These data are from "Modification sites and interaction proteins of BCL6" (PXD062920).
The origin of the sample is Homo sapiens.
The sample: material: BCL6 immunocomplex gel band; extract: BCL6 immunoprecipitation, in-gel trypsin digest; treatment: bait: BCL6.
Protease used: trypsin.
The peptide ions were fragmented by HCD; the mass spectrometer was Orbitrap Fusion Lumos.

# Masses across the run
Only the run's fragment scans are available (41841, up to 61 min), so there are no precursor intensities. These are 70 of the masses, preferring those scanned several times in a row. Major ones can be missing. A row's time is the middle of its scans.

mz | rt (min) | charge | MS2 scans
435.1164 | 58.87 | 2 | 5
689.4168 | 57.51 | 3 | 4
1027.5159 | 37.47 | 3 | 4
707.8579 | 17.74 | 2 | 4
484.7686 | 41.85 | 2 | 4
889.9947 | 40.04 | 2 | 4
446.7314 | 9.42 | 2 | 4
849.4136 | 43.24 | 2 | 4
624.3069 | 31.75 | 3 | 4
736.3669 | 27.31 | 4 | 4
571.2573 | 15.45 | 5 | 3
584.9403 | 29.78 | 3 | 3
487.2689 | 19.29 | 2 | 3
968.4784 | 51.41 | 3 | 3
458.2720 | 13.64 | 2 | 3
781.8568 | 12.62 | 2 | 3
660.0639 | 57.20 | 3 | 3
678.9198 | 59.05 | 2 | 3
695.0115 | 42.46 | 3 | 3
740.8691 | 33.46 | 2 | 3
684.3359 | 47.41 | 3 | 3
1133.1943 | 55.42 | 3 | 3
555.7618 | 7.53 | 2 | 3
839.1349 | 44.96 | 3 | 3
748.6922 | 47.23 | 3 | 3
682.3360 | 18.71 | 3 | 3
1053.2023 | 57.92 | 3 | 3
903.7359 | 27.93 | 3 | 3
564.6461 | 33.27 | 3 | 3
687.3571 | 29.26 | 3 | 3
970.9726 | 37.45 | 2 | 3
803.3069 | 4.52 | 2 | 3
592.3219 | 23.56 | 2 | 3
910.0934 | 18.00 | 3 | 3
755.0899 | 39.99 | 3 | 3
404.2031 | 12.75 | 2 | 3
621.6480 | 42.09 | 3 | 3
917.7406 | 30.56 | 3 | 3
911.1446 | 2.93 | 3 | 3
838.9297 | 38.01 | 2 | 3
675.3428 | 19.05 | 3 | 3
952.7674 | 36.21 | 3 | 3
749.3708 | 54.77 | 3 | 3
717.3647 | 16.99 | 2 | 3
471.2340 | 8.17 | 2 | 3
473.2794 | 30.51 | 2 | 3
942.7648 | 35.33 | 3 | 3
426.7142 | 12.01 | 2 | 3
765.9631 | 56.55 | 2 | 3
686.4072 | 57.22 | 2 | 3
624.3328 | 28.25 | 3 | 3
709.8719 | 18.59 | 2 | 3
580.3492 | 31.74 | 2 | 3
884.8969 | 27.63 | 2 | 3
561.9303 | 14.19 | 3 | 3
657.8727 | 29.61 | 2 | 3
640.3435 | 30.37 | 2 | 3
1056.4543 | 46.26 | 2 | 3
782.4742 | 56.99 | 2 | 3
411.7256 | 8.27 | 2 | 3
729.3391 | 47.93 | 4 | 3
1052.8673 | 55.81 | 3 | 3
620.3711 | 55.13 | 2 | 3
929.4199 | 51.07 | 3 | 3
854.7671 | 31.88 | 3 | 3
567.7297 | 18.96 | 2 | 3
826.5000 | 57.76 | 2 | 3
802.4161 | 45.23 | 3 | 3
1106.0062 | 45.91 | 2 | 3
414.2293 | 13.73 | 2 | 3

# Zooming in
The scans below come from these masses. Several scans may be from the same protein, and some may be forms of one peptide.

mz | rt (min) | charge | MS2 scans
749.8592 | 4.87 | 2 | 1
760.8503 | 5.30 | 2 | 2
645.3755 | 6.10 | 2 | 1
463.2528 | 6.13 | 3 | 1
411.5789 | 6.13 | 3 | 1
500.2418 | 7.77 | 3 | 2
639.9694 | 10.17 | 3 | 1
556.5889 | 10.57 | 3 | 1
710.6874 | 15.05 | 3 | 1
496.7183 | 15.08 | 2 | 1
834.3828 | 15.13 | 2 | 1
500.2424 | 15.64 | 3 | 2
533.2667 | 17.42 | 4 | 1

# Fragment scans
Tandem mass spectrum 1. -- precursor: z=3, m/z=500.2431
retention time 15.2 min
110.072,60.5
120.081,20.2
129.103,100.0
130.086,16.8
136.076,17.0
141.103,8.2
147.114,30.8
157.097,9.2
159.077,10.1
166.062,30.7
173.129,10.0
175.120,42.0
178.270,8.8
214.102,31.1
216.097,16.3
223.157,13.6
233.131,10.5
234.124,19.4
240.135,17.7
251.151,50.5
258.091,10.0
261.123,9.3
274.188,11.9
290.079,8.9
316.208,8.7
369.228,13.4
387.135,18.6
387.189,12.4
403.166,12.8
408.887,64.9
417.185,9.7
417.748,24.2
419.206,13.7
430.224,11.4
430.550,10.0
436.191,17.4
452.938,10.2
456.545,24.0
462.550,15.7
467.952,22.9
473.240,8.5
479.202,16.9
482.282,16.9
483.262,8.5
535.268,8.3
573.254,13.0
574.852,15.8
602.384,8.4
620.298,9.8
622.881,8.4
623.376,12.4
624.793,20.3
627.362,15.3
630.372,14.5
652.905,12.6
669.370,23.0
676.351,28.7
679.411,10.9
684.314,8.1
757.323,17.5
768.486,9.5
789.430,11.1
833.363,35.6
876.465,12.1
Top hit: IHTGEKPYHC[Carbamidomethyl]EK, 90%
Interpreted peaks: 129.103 = y1-H2O, 110.072 = imm H, 251.151 = b2, 833.363 = y6, 147.114 = y1, 624.793 = y10++, 436.191 = y3, 136.076 = imm Y, 130.086 = y1-NH3, 462.550 = y11+++, 223.157 = a2, 573.254 = y4, 417.185 = y6++, 684.314 = y11-H2O++

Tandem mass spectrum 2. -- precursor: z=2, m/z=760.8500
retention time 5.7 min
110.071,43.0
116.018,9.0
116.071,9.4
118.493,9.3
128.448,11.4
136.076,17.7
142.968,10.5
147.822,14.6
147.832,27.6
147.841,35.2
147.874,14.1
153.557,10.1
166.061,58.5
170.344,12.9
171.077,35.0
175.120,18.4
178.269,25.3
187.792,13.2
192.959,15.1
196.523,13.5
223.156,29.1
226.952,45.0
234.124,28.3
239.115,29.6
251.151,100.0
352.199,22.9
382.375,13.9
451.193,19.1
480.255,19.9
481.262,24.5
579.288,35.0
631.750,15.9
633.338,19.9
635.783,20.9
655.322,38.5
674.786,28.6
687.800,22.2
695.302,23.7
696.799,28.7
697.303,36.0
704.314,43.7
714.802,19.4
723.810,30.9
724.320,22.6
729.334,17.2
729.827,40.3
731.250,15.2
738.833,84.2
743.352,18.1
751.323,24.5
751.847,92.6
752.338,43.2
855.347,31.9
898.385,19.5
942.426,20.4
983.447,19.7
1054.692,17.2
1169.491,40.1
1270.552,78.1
Relative to scan 1, the neutral mass is about 21.98 Da heavier. The peaks in common include scan 1's b2. Shifted by that mass, divided by the ion's charge: that scan's y6 to 855.347, y10++ to 635.783.
Top hit: IHTGEKPYHC[Carbamidomethyl]EK + a sodium ion in place of a proton (+21.982 Da) (site open), 90%
Interpreted peaks: 251.151 = b2, 751.847 = parent-H2O++, 1270.552 = y10, 704.314 = y11++, 752.338 = parent-NH3++, 110.071 = imm H, 855.347 = y6, 223.156 = a2, 695.302 = y11-H2O++, 352.199 = b3, 687.800 = b11++, 635.783 = y10++, 983.447 = y7, 136.076 = imm Y

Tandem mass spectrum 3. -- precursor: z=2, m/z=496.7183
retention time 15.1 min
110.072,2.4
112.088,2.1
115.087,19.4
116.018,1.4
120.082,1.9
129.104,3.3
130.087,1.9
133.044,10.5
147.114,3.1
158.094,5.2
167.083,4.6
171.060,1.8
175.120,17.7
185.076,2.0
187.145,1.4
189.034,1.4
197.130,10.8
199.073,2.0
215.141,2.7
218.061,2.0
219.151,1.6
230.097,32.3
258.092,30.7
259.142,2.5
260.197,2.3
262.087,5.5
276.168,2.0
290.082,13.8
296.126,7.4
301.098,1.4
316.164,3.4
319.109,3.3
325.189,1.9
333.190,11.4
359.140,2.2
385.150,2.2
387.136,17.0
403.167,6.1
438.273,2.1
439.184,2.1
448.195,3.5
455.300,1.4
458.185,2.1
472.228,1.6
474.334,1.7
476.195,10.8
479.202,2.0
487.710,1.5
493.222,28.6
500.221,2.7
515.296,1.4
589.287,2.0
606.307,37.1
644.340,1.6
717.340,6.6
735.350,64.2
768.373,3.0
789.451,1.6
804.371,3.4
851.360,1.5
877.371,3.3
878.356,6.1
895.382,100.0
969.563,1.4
Top hit: PC[Carbamidomethyl]EIC[Carbamidomethyl]GTR, 99%
Interpreted peaks: 895.382 = y7, 735.350 = y6, 606.307 = y5, 230.097 = a2, 258.092 = b2, 493.222 = y4, 175.120 = y1, 387.136 = b3, 290.082 = int. C[Carbamidomethyl]E, 333.190 = y3, 476.195 = y4-NH3, 133.044 = imm C(cam), 717.340 = y6-H2O, 403.167 = int. C[Carbamidomethyl]EI, 878.356 = y7-NH3, 262.087 = int. C[Carbamidomethyl]E-CO, 158.094 = y1-NH3, 448.195 = y7++, 316.164 = y3-NH3, 877.371 = y7-H2O, 319.109 = int. C[Carbamidomethyl]GT, 500.221 = b4, 259.142 = y2-NH3, 359.140 = a3, 439.184 = y7-H2O++, 112.088 = imm R-NH3, 218.061 = int. C[Carbamidomethyl]G, 276.168 = y2, 472.228 = a4, 301.098 = int. C[Carbamidomethyl]GT-H2O

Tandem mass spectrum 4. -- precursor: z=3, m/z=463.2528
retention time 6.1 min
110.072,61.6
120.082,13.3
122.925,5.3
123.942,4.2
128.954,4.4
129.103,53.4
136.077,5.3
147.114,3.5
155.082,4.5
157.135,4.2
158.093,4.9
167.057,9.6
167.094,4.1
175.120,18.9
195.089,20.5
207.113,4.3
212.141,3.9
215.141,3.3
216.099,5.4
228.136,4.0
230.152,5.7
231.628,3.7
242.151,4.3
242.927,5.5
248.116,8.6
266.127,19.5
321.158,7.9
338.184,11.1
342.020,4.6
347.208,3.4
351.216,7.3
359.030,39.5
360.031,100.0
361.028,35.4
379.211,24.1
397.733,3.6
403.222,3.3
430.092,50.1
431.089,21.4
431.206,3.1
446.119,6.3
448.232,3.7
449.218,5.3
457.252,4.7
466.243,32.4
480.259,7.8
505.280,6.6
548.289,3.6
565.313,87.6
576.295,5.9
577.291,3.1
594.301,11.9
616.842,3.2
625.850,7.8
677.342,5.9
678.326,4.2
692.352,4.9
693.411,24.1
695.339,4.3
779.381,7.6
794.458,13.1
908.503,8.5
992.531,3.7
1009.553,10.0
Top hit: HGAITNTKVQYR, 99%
Interpreted peaks: 565.313 = y4, 110.072 = imm H, 466.243 = y3, 379.211 = b4, 693.411 = y5, 195.089 = b2, 266.127 = b3, 175.120 = y1, 794.458 = y6, 594.301 = b6, 338.184 = y2, 1009.553 = y8, 248.116 = b3-H2O, 908.503 = y7, 321.158 = y2-NH3, 480.259 = b5, 625.850 = y11++, 351.216 = a4, 505.280 = y8++, 677.342 = b7-H2O, 576.295 = b6-H2O, 230.152 = int. TK, 216.099 = int. TN, 449.218 = y3-NH3, 136.077 = imm Y, 158.093 = y1-NH3, 457.252 = parent-H2O+++, 242.151 = int. GAI, 678.326 = b7-NH3, 167.094 = a2, 228.136 = int. VQ, 212.141 = int. TK-H2O, 992.531 = y8-NH3, 231.628 = b5-H2O++, 448.232 = y3-H2O, 548.289 = y4-NH3, 397.733 = y6++, 347.208 = y5++, 215.141 = int. IT, 403.222 = b8-H2O++, 616.842 = y11-H2O++

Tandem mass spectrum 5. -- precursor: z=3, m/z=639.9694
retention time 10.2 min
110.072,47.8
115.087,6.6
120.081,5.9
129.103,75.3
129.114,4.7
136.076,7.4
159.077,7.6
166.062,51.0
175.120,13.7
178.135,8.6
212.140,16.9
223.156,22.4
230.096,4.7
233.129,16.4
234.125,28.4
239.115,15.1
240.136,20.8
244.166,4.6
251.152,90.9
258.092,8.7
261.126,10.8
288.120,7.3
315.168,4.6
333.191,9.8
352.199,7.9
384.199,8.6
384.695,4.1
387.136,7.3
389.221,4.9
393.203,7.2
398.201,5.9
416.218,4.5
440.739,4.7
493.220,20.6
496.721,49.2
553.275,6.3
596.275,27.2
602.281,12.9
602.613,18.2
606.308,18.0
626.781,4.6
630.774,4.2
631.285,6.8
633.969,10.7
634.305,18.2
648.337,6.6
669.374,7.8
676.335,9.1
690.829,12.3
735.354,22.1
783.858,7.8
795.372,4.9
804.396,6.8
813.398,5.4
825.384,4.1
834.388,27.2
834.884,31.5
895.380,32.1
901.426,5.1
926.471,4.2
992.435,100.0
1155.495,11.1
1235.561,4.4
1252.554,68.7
Relative to scan 3, the neutral mass is about 925.46 Da heavier. Shared peaks include scan 3's y1, y3, y4, y5, y6 and y7.
Top hit: IHTGEKPYPC[Carbamidomethyl]EIC[Carbamidomethyl]GTR, 99%
Interpreted peaks: 992.435 = y8, 251.152 = b2, 1252.554 = y10, 496.721 = y8++, 110.072 = imm H, 895.380 = y7, 834.884 = y14++ isotope, 834.388 = y14++, 223.156 = a2, 735.354 = y6, 493.220 = y4, 634.305 = parent-NH3+++, 602.613 = y15+++ isotope, 606.308 = y5, 233.129 = int. PY-CO, 239.115 = int. HT, 175.120 = y1, 602.281 = y15+++, 690.829 = y11++, 1155.495 = y9, 261.126 = int. PY, 633.969 = parent-H2O+++, 333.191 = y3, 258.092 = int. PC[Carbamidomethyl], 352.199 = b3, 783.858 = y13++, 159.077 = int. TG, 136.076 = imm Y, 387.136 = int. PC[Carbamidomethyl]E, 288.120 = int. TGE, 389.221 = int. KPY, 230.096 = int. PC[Carbamidomethyl]-CO, 129.114 = imm R, 315.168 = int. GEK, 626.781 = y10++, 416.218 = int. TGEK, 926.471 = b8, 825.384 = y14-H2O++

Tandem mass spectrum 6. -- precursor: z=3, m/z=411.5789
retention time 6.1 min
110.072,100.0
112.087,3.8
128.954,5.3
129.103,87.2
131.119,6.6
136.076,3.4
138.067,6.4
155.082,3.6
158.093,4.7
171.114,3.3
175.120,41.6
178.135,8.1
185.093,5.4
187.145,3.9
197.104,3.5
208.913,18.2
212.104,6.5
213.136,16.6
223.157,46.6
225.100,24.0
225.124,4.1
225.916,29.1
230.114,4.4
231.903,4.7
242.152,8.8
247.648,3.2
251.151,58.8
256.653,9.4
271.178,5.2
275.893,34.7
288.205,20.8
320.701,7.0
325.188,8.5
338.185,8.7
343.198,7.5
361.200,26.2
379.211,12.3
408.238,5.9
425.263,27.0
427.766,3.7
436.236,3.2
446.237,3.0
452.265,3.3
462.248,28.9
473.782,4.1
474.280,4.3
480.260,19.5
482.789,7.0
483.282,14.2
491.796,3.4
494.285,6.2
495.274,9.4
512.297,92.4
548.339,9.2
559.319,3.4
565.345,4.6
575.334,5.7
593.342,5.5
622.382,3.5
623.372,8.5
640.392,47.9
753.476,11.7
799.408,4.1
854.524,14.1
Top hit: HLQTLKSHLR, 99%
Interpreted peaks: 110.072 = imm H, 512.297 = y4, 251.151 = b2, 640.392 = y5, 223.157 = a2, 175.120 = y1, 462.248 = b4-H2O, 425.263 = y3, 361.200 = b3-H2O, 225.100 = int. SH, 288.205 = y2, 480.260 = b4, 213.136 = y3++, 483.282 = y8-NH3++, 854.524 = y7, 379.211 = b3, 753.476 = y6, 256.653 = y4++, 495.274 = y4-NH3, 548.339 = y9++, 242.152 = int. LQ, 338.185 = int. SHL, 623.372 = y5-NH3, 325.188 = int. LQT-H2O, 343.198 = int. LQT, 320.701 = y5++, 482.789 = y8-H2O++, 212.104 = int. QT-H2O, 494.285 = y4-H2O, 408.238 = y3-NH3, 575.334 = b5-H2O, 593.342 = b5, 271.178 = y2-NH3, 158.093 = y1-NH3, 565.345 = a5, 230.114 = int. QT, 112.087 = imm R-NH3, 427.766 = y7++, 197.104 = int. SH-CO, 622.382 = y5-H2O, 491.796 = y8++, 452.265 = a4, 247.648 = y4-H2O++

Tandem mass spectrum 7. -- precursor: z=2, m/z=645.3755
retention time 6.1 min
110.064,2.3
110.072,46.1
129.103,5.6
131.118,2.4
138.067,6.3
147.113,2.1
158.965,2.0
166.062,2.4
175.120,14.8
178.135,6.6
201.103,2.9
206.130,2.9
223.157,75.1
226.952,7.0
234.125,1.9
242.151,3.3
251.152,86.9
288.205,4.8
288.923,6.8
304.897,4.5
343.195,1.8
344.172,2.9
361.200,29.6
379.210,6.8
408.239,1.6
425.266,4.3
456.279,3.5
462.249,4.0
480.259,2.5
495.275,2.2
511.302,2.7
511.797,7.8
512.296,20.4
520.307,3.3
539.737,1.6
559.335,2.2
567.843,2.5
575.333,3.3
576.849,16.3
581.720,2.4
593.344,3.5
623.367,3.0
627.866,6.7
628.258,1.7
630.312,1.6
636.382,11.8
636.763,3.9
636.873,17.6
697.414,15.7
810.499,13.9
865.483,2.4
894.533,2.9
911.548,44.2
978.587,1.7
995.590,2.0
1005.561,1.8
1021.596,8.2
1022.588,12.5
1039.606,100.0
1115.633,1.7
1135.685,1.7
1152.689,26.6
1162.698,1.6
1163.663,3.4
Against scan 6, the neutral mass is about 57.02 Da heavier. The peaks in common include that scan's b2, b3, b4, b5, y1, y2, y3 and y4. Moved by the same mass, divided by the ion's charge: that scan's y5 to 697.414, y6 to 810.499, y7 to 911.548, y7++ to 456.279, y8++ to 520.307.
Top hit: HLQTLK[Carbamidomethyl]SHLR, 90%
Interpreted peaks: 1039.606 = y8, 251.152 = b2, 223.157 = a2, 110.072 = imm H, 911.548 = y7, 361.200 = b3-H2O, 1152.689 = y9, 512.296 = y4, 576.849 = y9++, 697.414 = y5, 175.120 = y1, 810.499 = y6, 1022.588 = y8-NH3, 1021.596 = y8-H2O, 511.797 = y8-NH3++, 379.210 = b3, 288.205 = y2, 425.266 = y3, 462.249 = b4-H2O, 593.344 = b5, 456.279 = y7++, 520.307 = y8++, 242.151 = int. LQ, 575.333 = b5-H2O, 511.302 = y8-H2O++, 567.843 = y9-H2O++, 480.259 = b4, 495.275 = y4-NH3, 1115.633 = b9, 408.239 = y3-NH3

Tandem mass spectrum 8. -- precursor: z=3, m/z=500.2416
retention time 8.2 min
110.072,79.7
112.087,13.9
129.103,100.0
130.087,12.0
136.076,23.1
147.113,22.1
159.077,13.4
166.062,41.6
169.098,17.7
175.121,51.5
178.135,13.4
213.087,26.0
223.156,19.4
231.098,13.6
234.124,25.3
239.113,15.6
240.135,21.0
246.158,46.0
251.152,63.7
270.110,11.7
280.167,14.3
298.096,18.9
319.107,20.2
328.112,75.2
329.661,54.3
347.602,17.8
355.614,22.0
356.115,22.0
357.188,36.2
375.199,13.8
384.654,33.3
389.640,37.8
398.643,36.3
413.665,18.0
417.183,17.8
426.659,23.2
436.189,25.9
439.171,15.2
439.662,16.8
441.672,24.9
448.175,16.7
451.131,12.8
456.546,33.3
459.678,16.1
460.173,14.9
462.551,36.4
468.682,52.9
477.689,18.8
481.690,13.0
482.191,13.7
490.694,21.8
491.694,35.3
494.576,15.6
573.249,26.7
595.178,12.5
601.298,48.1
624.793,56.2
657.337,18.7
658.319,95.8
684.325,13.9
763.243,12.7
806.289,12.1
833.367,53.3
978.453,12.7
Same precursor as scan 1, but 7 min earlier. The peaks in common include scan 1's b2, y1, y3, y4, y6, y6++, y10++ and y11+++.
Top hit: IHTGEKPYHC[Carbamidomethyl]EK, 90%
Interpreted peaks: 129.103 = y1-H2O, 110.072 = imm H, 251.152 = b2, 624.793 = y10++, 833.367 = y6, 462.551 = y11+++, 573.249 = y4, 436.189 = y3, 136.076 = imm Y, 147.113 = y1, 223.156 = a2, 417.183 = y6++, 130.087 = y1-NH3

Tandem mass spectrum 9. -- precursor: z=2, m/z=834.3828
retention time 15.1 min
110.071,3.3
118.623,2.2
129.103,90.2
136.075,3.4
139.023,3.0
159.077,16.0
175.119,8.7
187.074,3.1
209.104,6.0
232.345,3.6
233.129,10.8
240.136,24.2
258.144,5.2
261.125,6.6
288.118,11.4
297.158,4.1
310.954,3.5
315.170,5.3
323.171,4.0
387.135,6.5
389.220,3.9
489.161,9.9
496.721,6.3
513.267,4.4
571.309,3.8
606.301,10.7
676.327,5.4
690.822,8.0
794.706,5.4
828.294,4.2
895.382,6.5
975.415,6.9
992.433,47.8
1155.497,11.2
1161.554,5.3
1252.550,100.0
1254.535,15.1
Relative to scan 5, the neutral mass is about 250.14 Da lighter. Shared peaks include scan 5's y1, y5, y7, y8, y8++, y9, y10 and y11++. Moved by the same mass: scan 5's b8 to 676.327 (b6 here).
Top hit: TGEKPYPC[Carbamidomethyl]EIC[Carbamidomethyl]GTR, 99%
Interpreted peaks: 1252.550 = y10, 992.433 = y8, 240.136 = int. EK-H2O, 159.077 = b2, 288.118 = b3, 1155.497 = y9, 233.129 = int. PY-CO, 606.301 = y5, 175.119 = y1, 690.822 = y11++, 975.415 = y8-NH3, 261.125 = int. PY, 895.382 = y7, 387.135 = int. PC[Carbamidomethyl]E, 496.721 = y8++, 676.327 = b6, 315.170 = int. GEK, 258.144 = int. EK, 513.267 = b5, 297.158 = int. GEK-H2O, 389.220 = int. KPY, 136.075 = imm Y

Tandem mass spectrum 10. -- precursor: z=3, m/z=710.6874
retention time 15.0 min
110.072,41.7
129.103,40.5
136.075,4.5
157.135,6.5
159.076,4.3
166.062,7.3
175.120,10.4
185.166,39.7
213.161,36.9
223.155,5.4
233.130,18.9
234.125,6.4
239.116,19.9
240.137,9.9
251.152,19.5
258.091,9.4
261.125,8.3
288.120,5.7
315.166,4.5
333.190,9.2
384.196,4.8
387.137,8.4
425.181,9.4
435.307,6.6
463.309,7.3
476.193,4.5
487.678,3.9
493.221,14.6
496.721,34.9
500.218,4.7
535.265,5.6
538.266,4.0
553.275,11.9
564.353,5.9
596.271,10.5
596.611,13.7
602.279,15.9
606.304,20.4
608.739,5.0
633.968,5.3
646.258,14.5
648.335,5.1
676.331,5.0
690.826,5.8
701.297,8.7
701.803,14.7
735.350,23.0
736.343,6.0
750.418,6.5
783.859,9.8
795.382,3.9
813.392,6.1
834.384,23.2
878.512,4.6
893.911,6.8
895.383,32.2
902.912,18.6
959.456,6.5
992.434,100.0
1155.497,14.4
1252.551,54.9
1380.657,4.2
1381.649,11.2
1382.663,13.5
Relative to scan 5, this peptide measures about 212.15 Da heavier. Recurring here: that scan's y8, y8++, y9, y10, y11++, y13++, y14++ and y15+++. Moved by the same mass: that scan's b2 to 463.309 (b4 here), b3 to 564.353 (b5 here).
Top hit: VLIHTGEKPYPC[Carbamidomethyl]EIC[Carbamidomethyl]GTR, 99%
Interpreted peaks: 992.434 = y8, 1252.551 = y10, 110.072 = imm H, 185.166 = a2, 213.161 = b2, 496.721 = y8++, 895.383 = y7, 834.384 = y14++, 735.350 = y6, 606.304 = y5, 239.116 = int. HT, 251.152 = int. IH, 233.130 = int. PY-CO, 902.912 = y15++, 602.279 = y15+++, 493.221 = y4, 1155.497 = y9, 175.120 = y1, 783.859 = y13++, 258.091 = int. PC[Carbamidomethyl], 425.181 = int. HTGE, 333.190 = y3, 387.137 = int. PC[Carbamidomethyl]E, 261.125 = int. PY, 463.309 = b4, 893.911 = y15-H2O++, 435.307 = a4, 750.418 = b7, 959.456 = y16++, 564.353 = b5, 690.826 = y11++, 288.120 = int. TGE, 223.155 = int. IH-CO, 500.218 = int. PC[Carbamidomethyl]EI, 878.512 = b8, 136.075 = imm Y, 476.193 = y4-NH3, 315.166 = int. GEK, 159.076 = int. TG, 1380.657 = y11

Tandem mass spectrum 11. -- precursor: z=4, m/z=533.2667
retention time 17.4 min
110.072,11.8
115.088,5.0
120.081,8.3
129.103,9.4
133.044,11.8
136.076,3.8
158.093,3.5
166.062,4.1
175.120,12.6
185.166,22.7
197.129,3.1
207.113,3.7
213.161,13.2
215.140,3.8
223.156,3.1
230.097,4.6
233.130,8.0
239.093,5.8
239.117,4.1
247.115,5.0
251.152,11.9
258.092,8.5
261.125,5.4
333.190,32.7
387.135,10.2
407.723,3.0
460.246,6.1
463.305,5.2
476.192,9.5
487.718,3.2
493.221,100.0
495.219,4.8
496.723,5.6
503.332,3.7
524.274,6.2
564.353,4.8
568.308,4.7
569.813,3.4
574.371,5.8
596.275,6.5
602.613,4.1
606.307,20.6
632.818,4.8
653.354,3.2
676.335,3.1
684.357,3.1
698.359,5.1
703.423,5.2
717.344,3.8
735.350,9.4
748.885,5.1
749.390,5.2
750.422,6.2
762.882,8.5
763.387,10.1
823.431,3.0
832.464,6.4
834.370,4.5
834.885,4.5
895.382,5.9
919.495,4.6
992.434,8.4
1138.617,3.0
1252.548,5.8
Same neutral mass as scan 10, at another charge, but 2 min later. Recurring here: scan 10's y3, y4, y5, y6, y7, y8, y8++ and y10.
Top hit: VLIHTGEKPYPC[Carbamidomethyl]EIC[Carbamidomethyl]GTR, 99%
Interpreted peaks: 493.221 = y4, 333.190 = y3, 185.166 = a2, 606.307 = y5, 213.161 = b2, 175.120 = y1, 251.152 = int. IH, 110.072 = imm H, 133.044 = imm C(cam), 387.135 = int. PC[Carbamidomethyl]E, 763.387 = b13++ isotope, 476.192 = y4-NH3, 735.350 = y6, 762.882 = b13++, 258.092 = int. PC[Carbamidomethyl], 992.434 = y8, 233.130 = int. PY-CO, 750.422 = b7, 895.382 = y7, 1252.548 = y10, 496.723 = y8++, 261.125 = int. PY, 463.305 = b4, 698.359 = b12++, 247.115 = y4++, 564.353 = b5, 230.097 = int. PC[Carbamidomethyl]-CO, 239.117 = int. HT, 136.076 = imm Y, 717.344 = y6-H2O, 158.093 = y1-NH3, 569.813 = b10++, 487.718 = y8-H2O++, 223.156 = int. IH-CO

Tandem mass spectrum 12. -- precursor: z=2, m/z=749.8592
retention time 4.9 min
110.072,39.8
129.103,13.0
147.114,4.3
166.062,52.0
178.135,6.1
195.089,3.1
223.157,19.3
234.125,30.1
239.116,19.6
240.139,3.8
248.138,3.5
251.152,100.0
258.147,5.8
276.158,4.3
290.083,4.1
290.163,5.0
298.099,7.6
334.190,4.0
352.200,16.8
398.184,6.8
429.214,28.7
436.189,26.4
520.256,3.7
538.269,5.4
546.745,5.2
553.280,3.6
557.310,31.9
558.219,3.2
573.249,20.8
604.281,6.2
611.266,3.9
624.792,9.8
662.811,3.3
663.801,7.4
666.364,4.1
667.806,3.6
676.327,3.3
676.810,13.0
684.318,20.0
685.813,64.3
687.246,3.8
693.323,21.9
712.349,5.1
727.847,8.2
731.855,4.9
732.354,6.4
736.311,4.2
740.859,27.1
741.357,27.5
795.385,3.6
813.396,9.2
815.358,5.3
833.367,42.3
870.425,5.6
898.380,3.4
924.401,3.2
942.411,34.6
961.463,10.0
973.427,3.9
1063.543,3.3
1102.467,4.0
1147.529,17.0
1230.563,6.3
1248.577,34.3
The same neutral mass as scan 8, at another charge, but 3 min earlier. Shared peaks include that scan's b2, y1, y3, y4, y6 and y10++.
Top hit: IHTGEKPYHC[Carbamidomethyl]EK, 99%
Interpreted peaks: 251.152 = b2, 833.367 = y6, 110.072 = imm H, 1248.577 = y10, 741.357 = parent-NH3++, 740.859 = parent-H2O++, 436.189 = y3, 693.323 = y11++, 573.249 = y4, 684.318 = y11-H2O++, 239.116 = int. HT, 223.157 = a2, 1147.529 = y9, 352.200 = b3, 129.103 = y1-H2O, 676.810 = b11++, 961.463 = y7, 624.792 = y10++, 298.099 = int. HC[Carbamidomethyl], 398.184 = int. PYH, 1230.563 = y10-H2O, 258.147 = y2-H2O, 538.269 = b5, 815.358 = y6-H2O, 147.114 = y1, 276.158 = y2, 736.311 = y5, 666.364 = b6, 290.083 = int. C[Carbamidomethyl]E, 334.190 = b3-H2O, 520.256 = b5-H2O, 667.806 = b11-H2O++, 1063.543 = b9, 558.219 = int. PYHC[Carbamidomethyl]

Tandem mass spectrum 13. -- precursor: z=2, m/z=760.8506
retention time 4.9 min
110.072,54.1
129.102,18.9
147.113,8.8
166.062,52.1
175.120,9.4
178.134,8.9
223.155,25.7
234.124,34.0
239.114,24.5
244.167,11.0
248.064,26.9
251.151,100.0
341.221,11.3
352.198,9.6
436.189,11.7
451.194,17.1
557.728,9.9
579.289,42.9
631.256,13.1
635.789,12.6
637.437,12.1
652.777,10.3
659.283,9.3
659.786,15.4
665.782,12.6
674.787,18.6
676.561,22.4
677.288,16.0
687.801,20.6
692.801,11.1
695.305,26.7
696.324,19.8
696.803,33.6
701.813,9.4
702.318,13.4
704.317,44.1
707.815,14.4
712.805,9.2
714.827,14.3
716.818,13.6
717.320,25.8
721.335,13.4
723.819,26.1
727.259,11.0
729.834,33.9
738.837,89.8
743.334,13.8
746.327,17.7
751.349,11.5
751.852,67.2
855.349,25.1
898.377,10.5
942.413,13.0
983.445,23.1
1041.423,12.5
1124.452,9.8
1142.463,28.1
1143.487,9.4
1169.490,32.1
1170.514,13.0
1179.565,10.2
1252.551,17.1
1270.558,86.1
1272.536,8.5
Same precursor as scan 2. Shared peaks include scan 2's b2, b3, b11++, y6, y7, y10, y10++ and y11++.
Top hit: IHTGEKPYHC[Carbamidomethyl]EK with a sodium ion in place of a proton (+21.982 Da) (unlocalised), 90%
Interpreted peaks: 251.151 = b2, 1270.558 = y10, 751.852 = parent-H2O++, 110.072 = imm H, 704.317 = y11++, 1169.490 = y9, 695.305 = y11-H2O++, 223.155 = a2, 855.349 = y6, 983.445 = y7, 687.801 = b11++, 129.102 = y1-H2O, 1252.551 = y10-H2O, 635.789 = y10++, 352.198 = b3, 147.113 = y1

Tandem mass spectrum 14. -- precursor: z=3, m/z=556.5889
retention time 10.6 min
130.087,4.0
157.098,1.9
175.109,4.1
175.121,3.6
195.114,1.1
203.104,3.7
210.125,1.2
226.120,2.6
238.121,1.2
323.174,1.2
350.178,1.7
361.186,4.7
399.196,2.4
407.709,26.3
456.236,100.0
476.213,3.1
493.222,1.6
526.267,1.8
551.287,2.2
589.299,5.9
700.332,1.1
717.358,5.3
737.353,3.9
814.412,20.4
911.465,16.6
Top hit: TGEKPYPC[Carbamidomethyl]EIC[Carbamidomethyl]GTR, 50%; or something unlisted, 50%
Interpreted peaks: 175.121 = y1, 493.222 = y4

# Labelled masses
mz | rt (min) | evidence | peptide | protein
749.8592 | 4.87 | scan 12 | IHTGEKPYHC[Carbamidomethyl]EK | BCL6
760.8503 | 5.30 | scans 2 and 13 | IHTGEKPYHC[Carbamidomethyl]EK with a sodium ion in place of a proton (+21.982 Da) (unlocalised) | BCL6
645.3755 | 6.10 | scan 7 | HLQTLK[Carbamidomethyl]SHLR | BCL6
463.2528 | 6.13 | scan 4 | HGAITNTKVQYR | BCL6
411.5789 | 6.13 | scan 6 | HLQTLKSHLR | BCL6
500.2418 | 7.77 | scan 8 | IHTGEKPYHC[Carbamidomethyl]EK | BCL6
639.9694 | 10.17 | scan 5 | IHTGEKPYPC[Carbamidomethyl]EIC[Carbamidomethyl]GTR | BCL6
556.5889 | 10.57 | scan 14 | TGEKPYPC[Carbamidomethyl]EIC[Carbamidomethyl]GTR (uncertain) | BCL6, if the peptide is right
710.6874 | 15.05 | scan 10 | VLIHTGEKPYPC[Carbamidomethyl]EIC[Carbamidomethyl]GTR | BCL6
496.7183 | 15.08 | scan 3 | PC[Carbamidomethyl]EIC[Carbamidomethyl]GTR | BCL6
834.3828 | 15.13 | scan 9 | TGEKPYPC[Carbamidomethyl]EIC[Carbamidomethyl]GTR | BCL6
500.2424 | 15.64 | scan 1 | IHTGEKPYHC[Carbamidomethyl]EK | BCL6
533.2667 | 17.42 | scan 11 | VLIHTGEKPYPC[Carbamidomethyl]EIC[Carbamidomethyl]GTR | BCL6

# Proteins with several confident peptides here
- Scans 1, 2, 3, 4, 5, 6, 7, 8, 9, 10, 11, 12 and 13: 7 peptides of B-cell lymphoma 6 protein (BCL6, P41182). These scans cover residues 621-638, 641-662 and 681-692 of its 706 residues. Scan 14 may belong here too.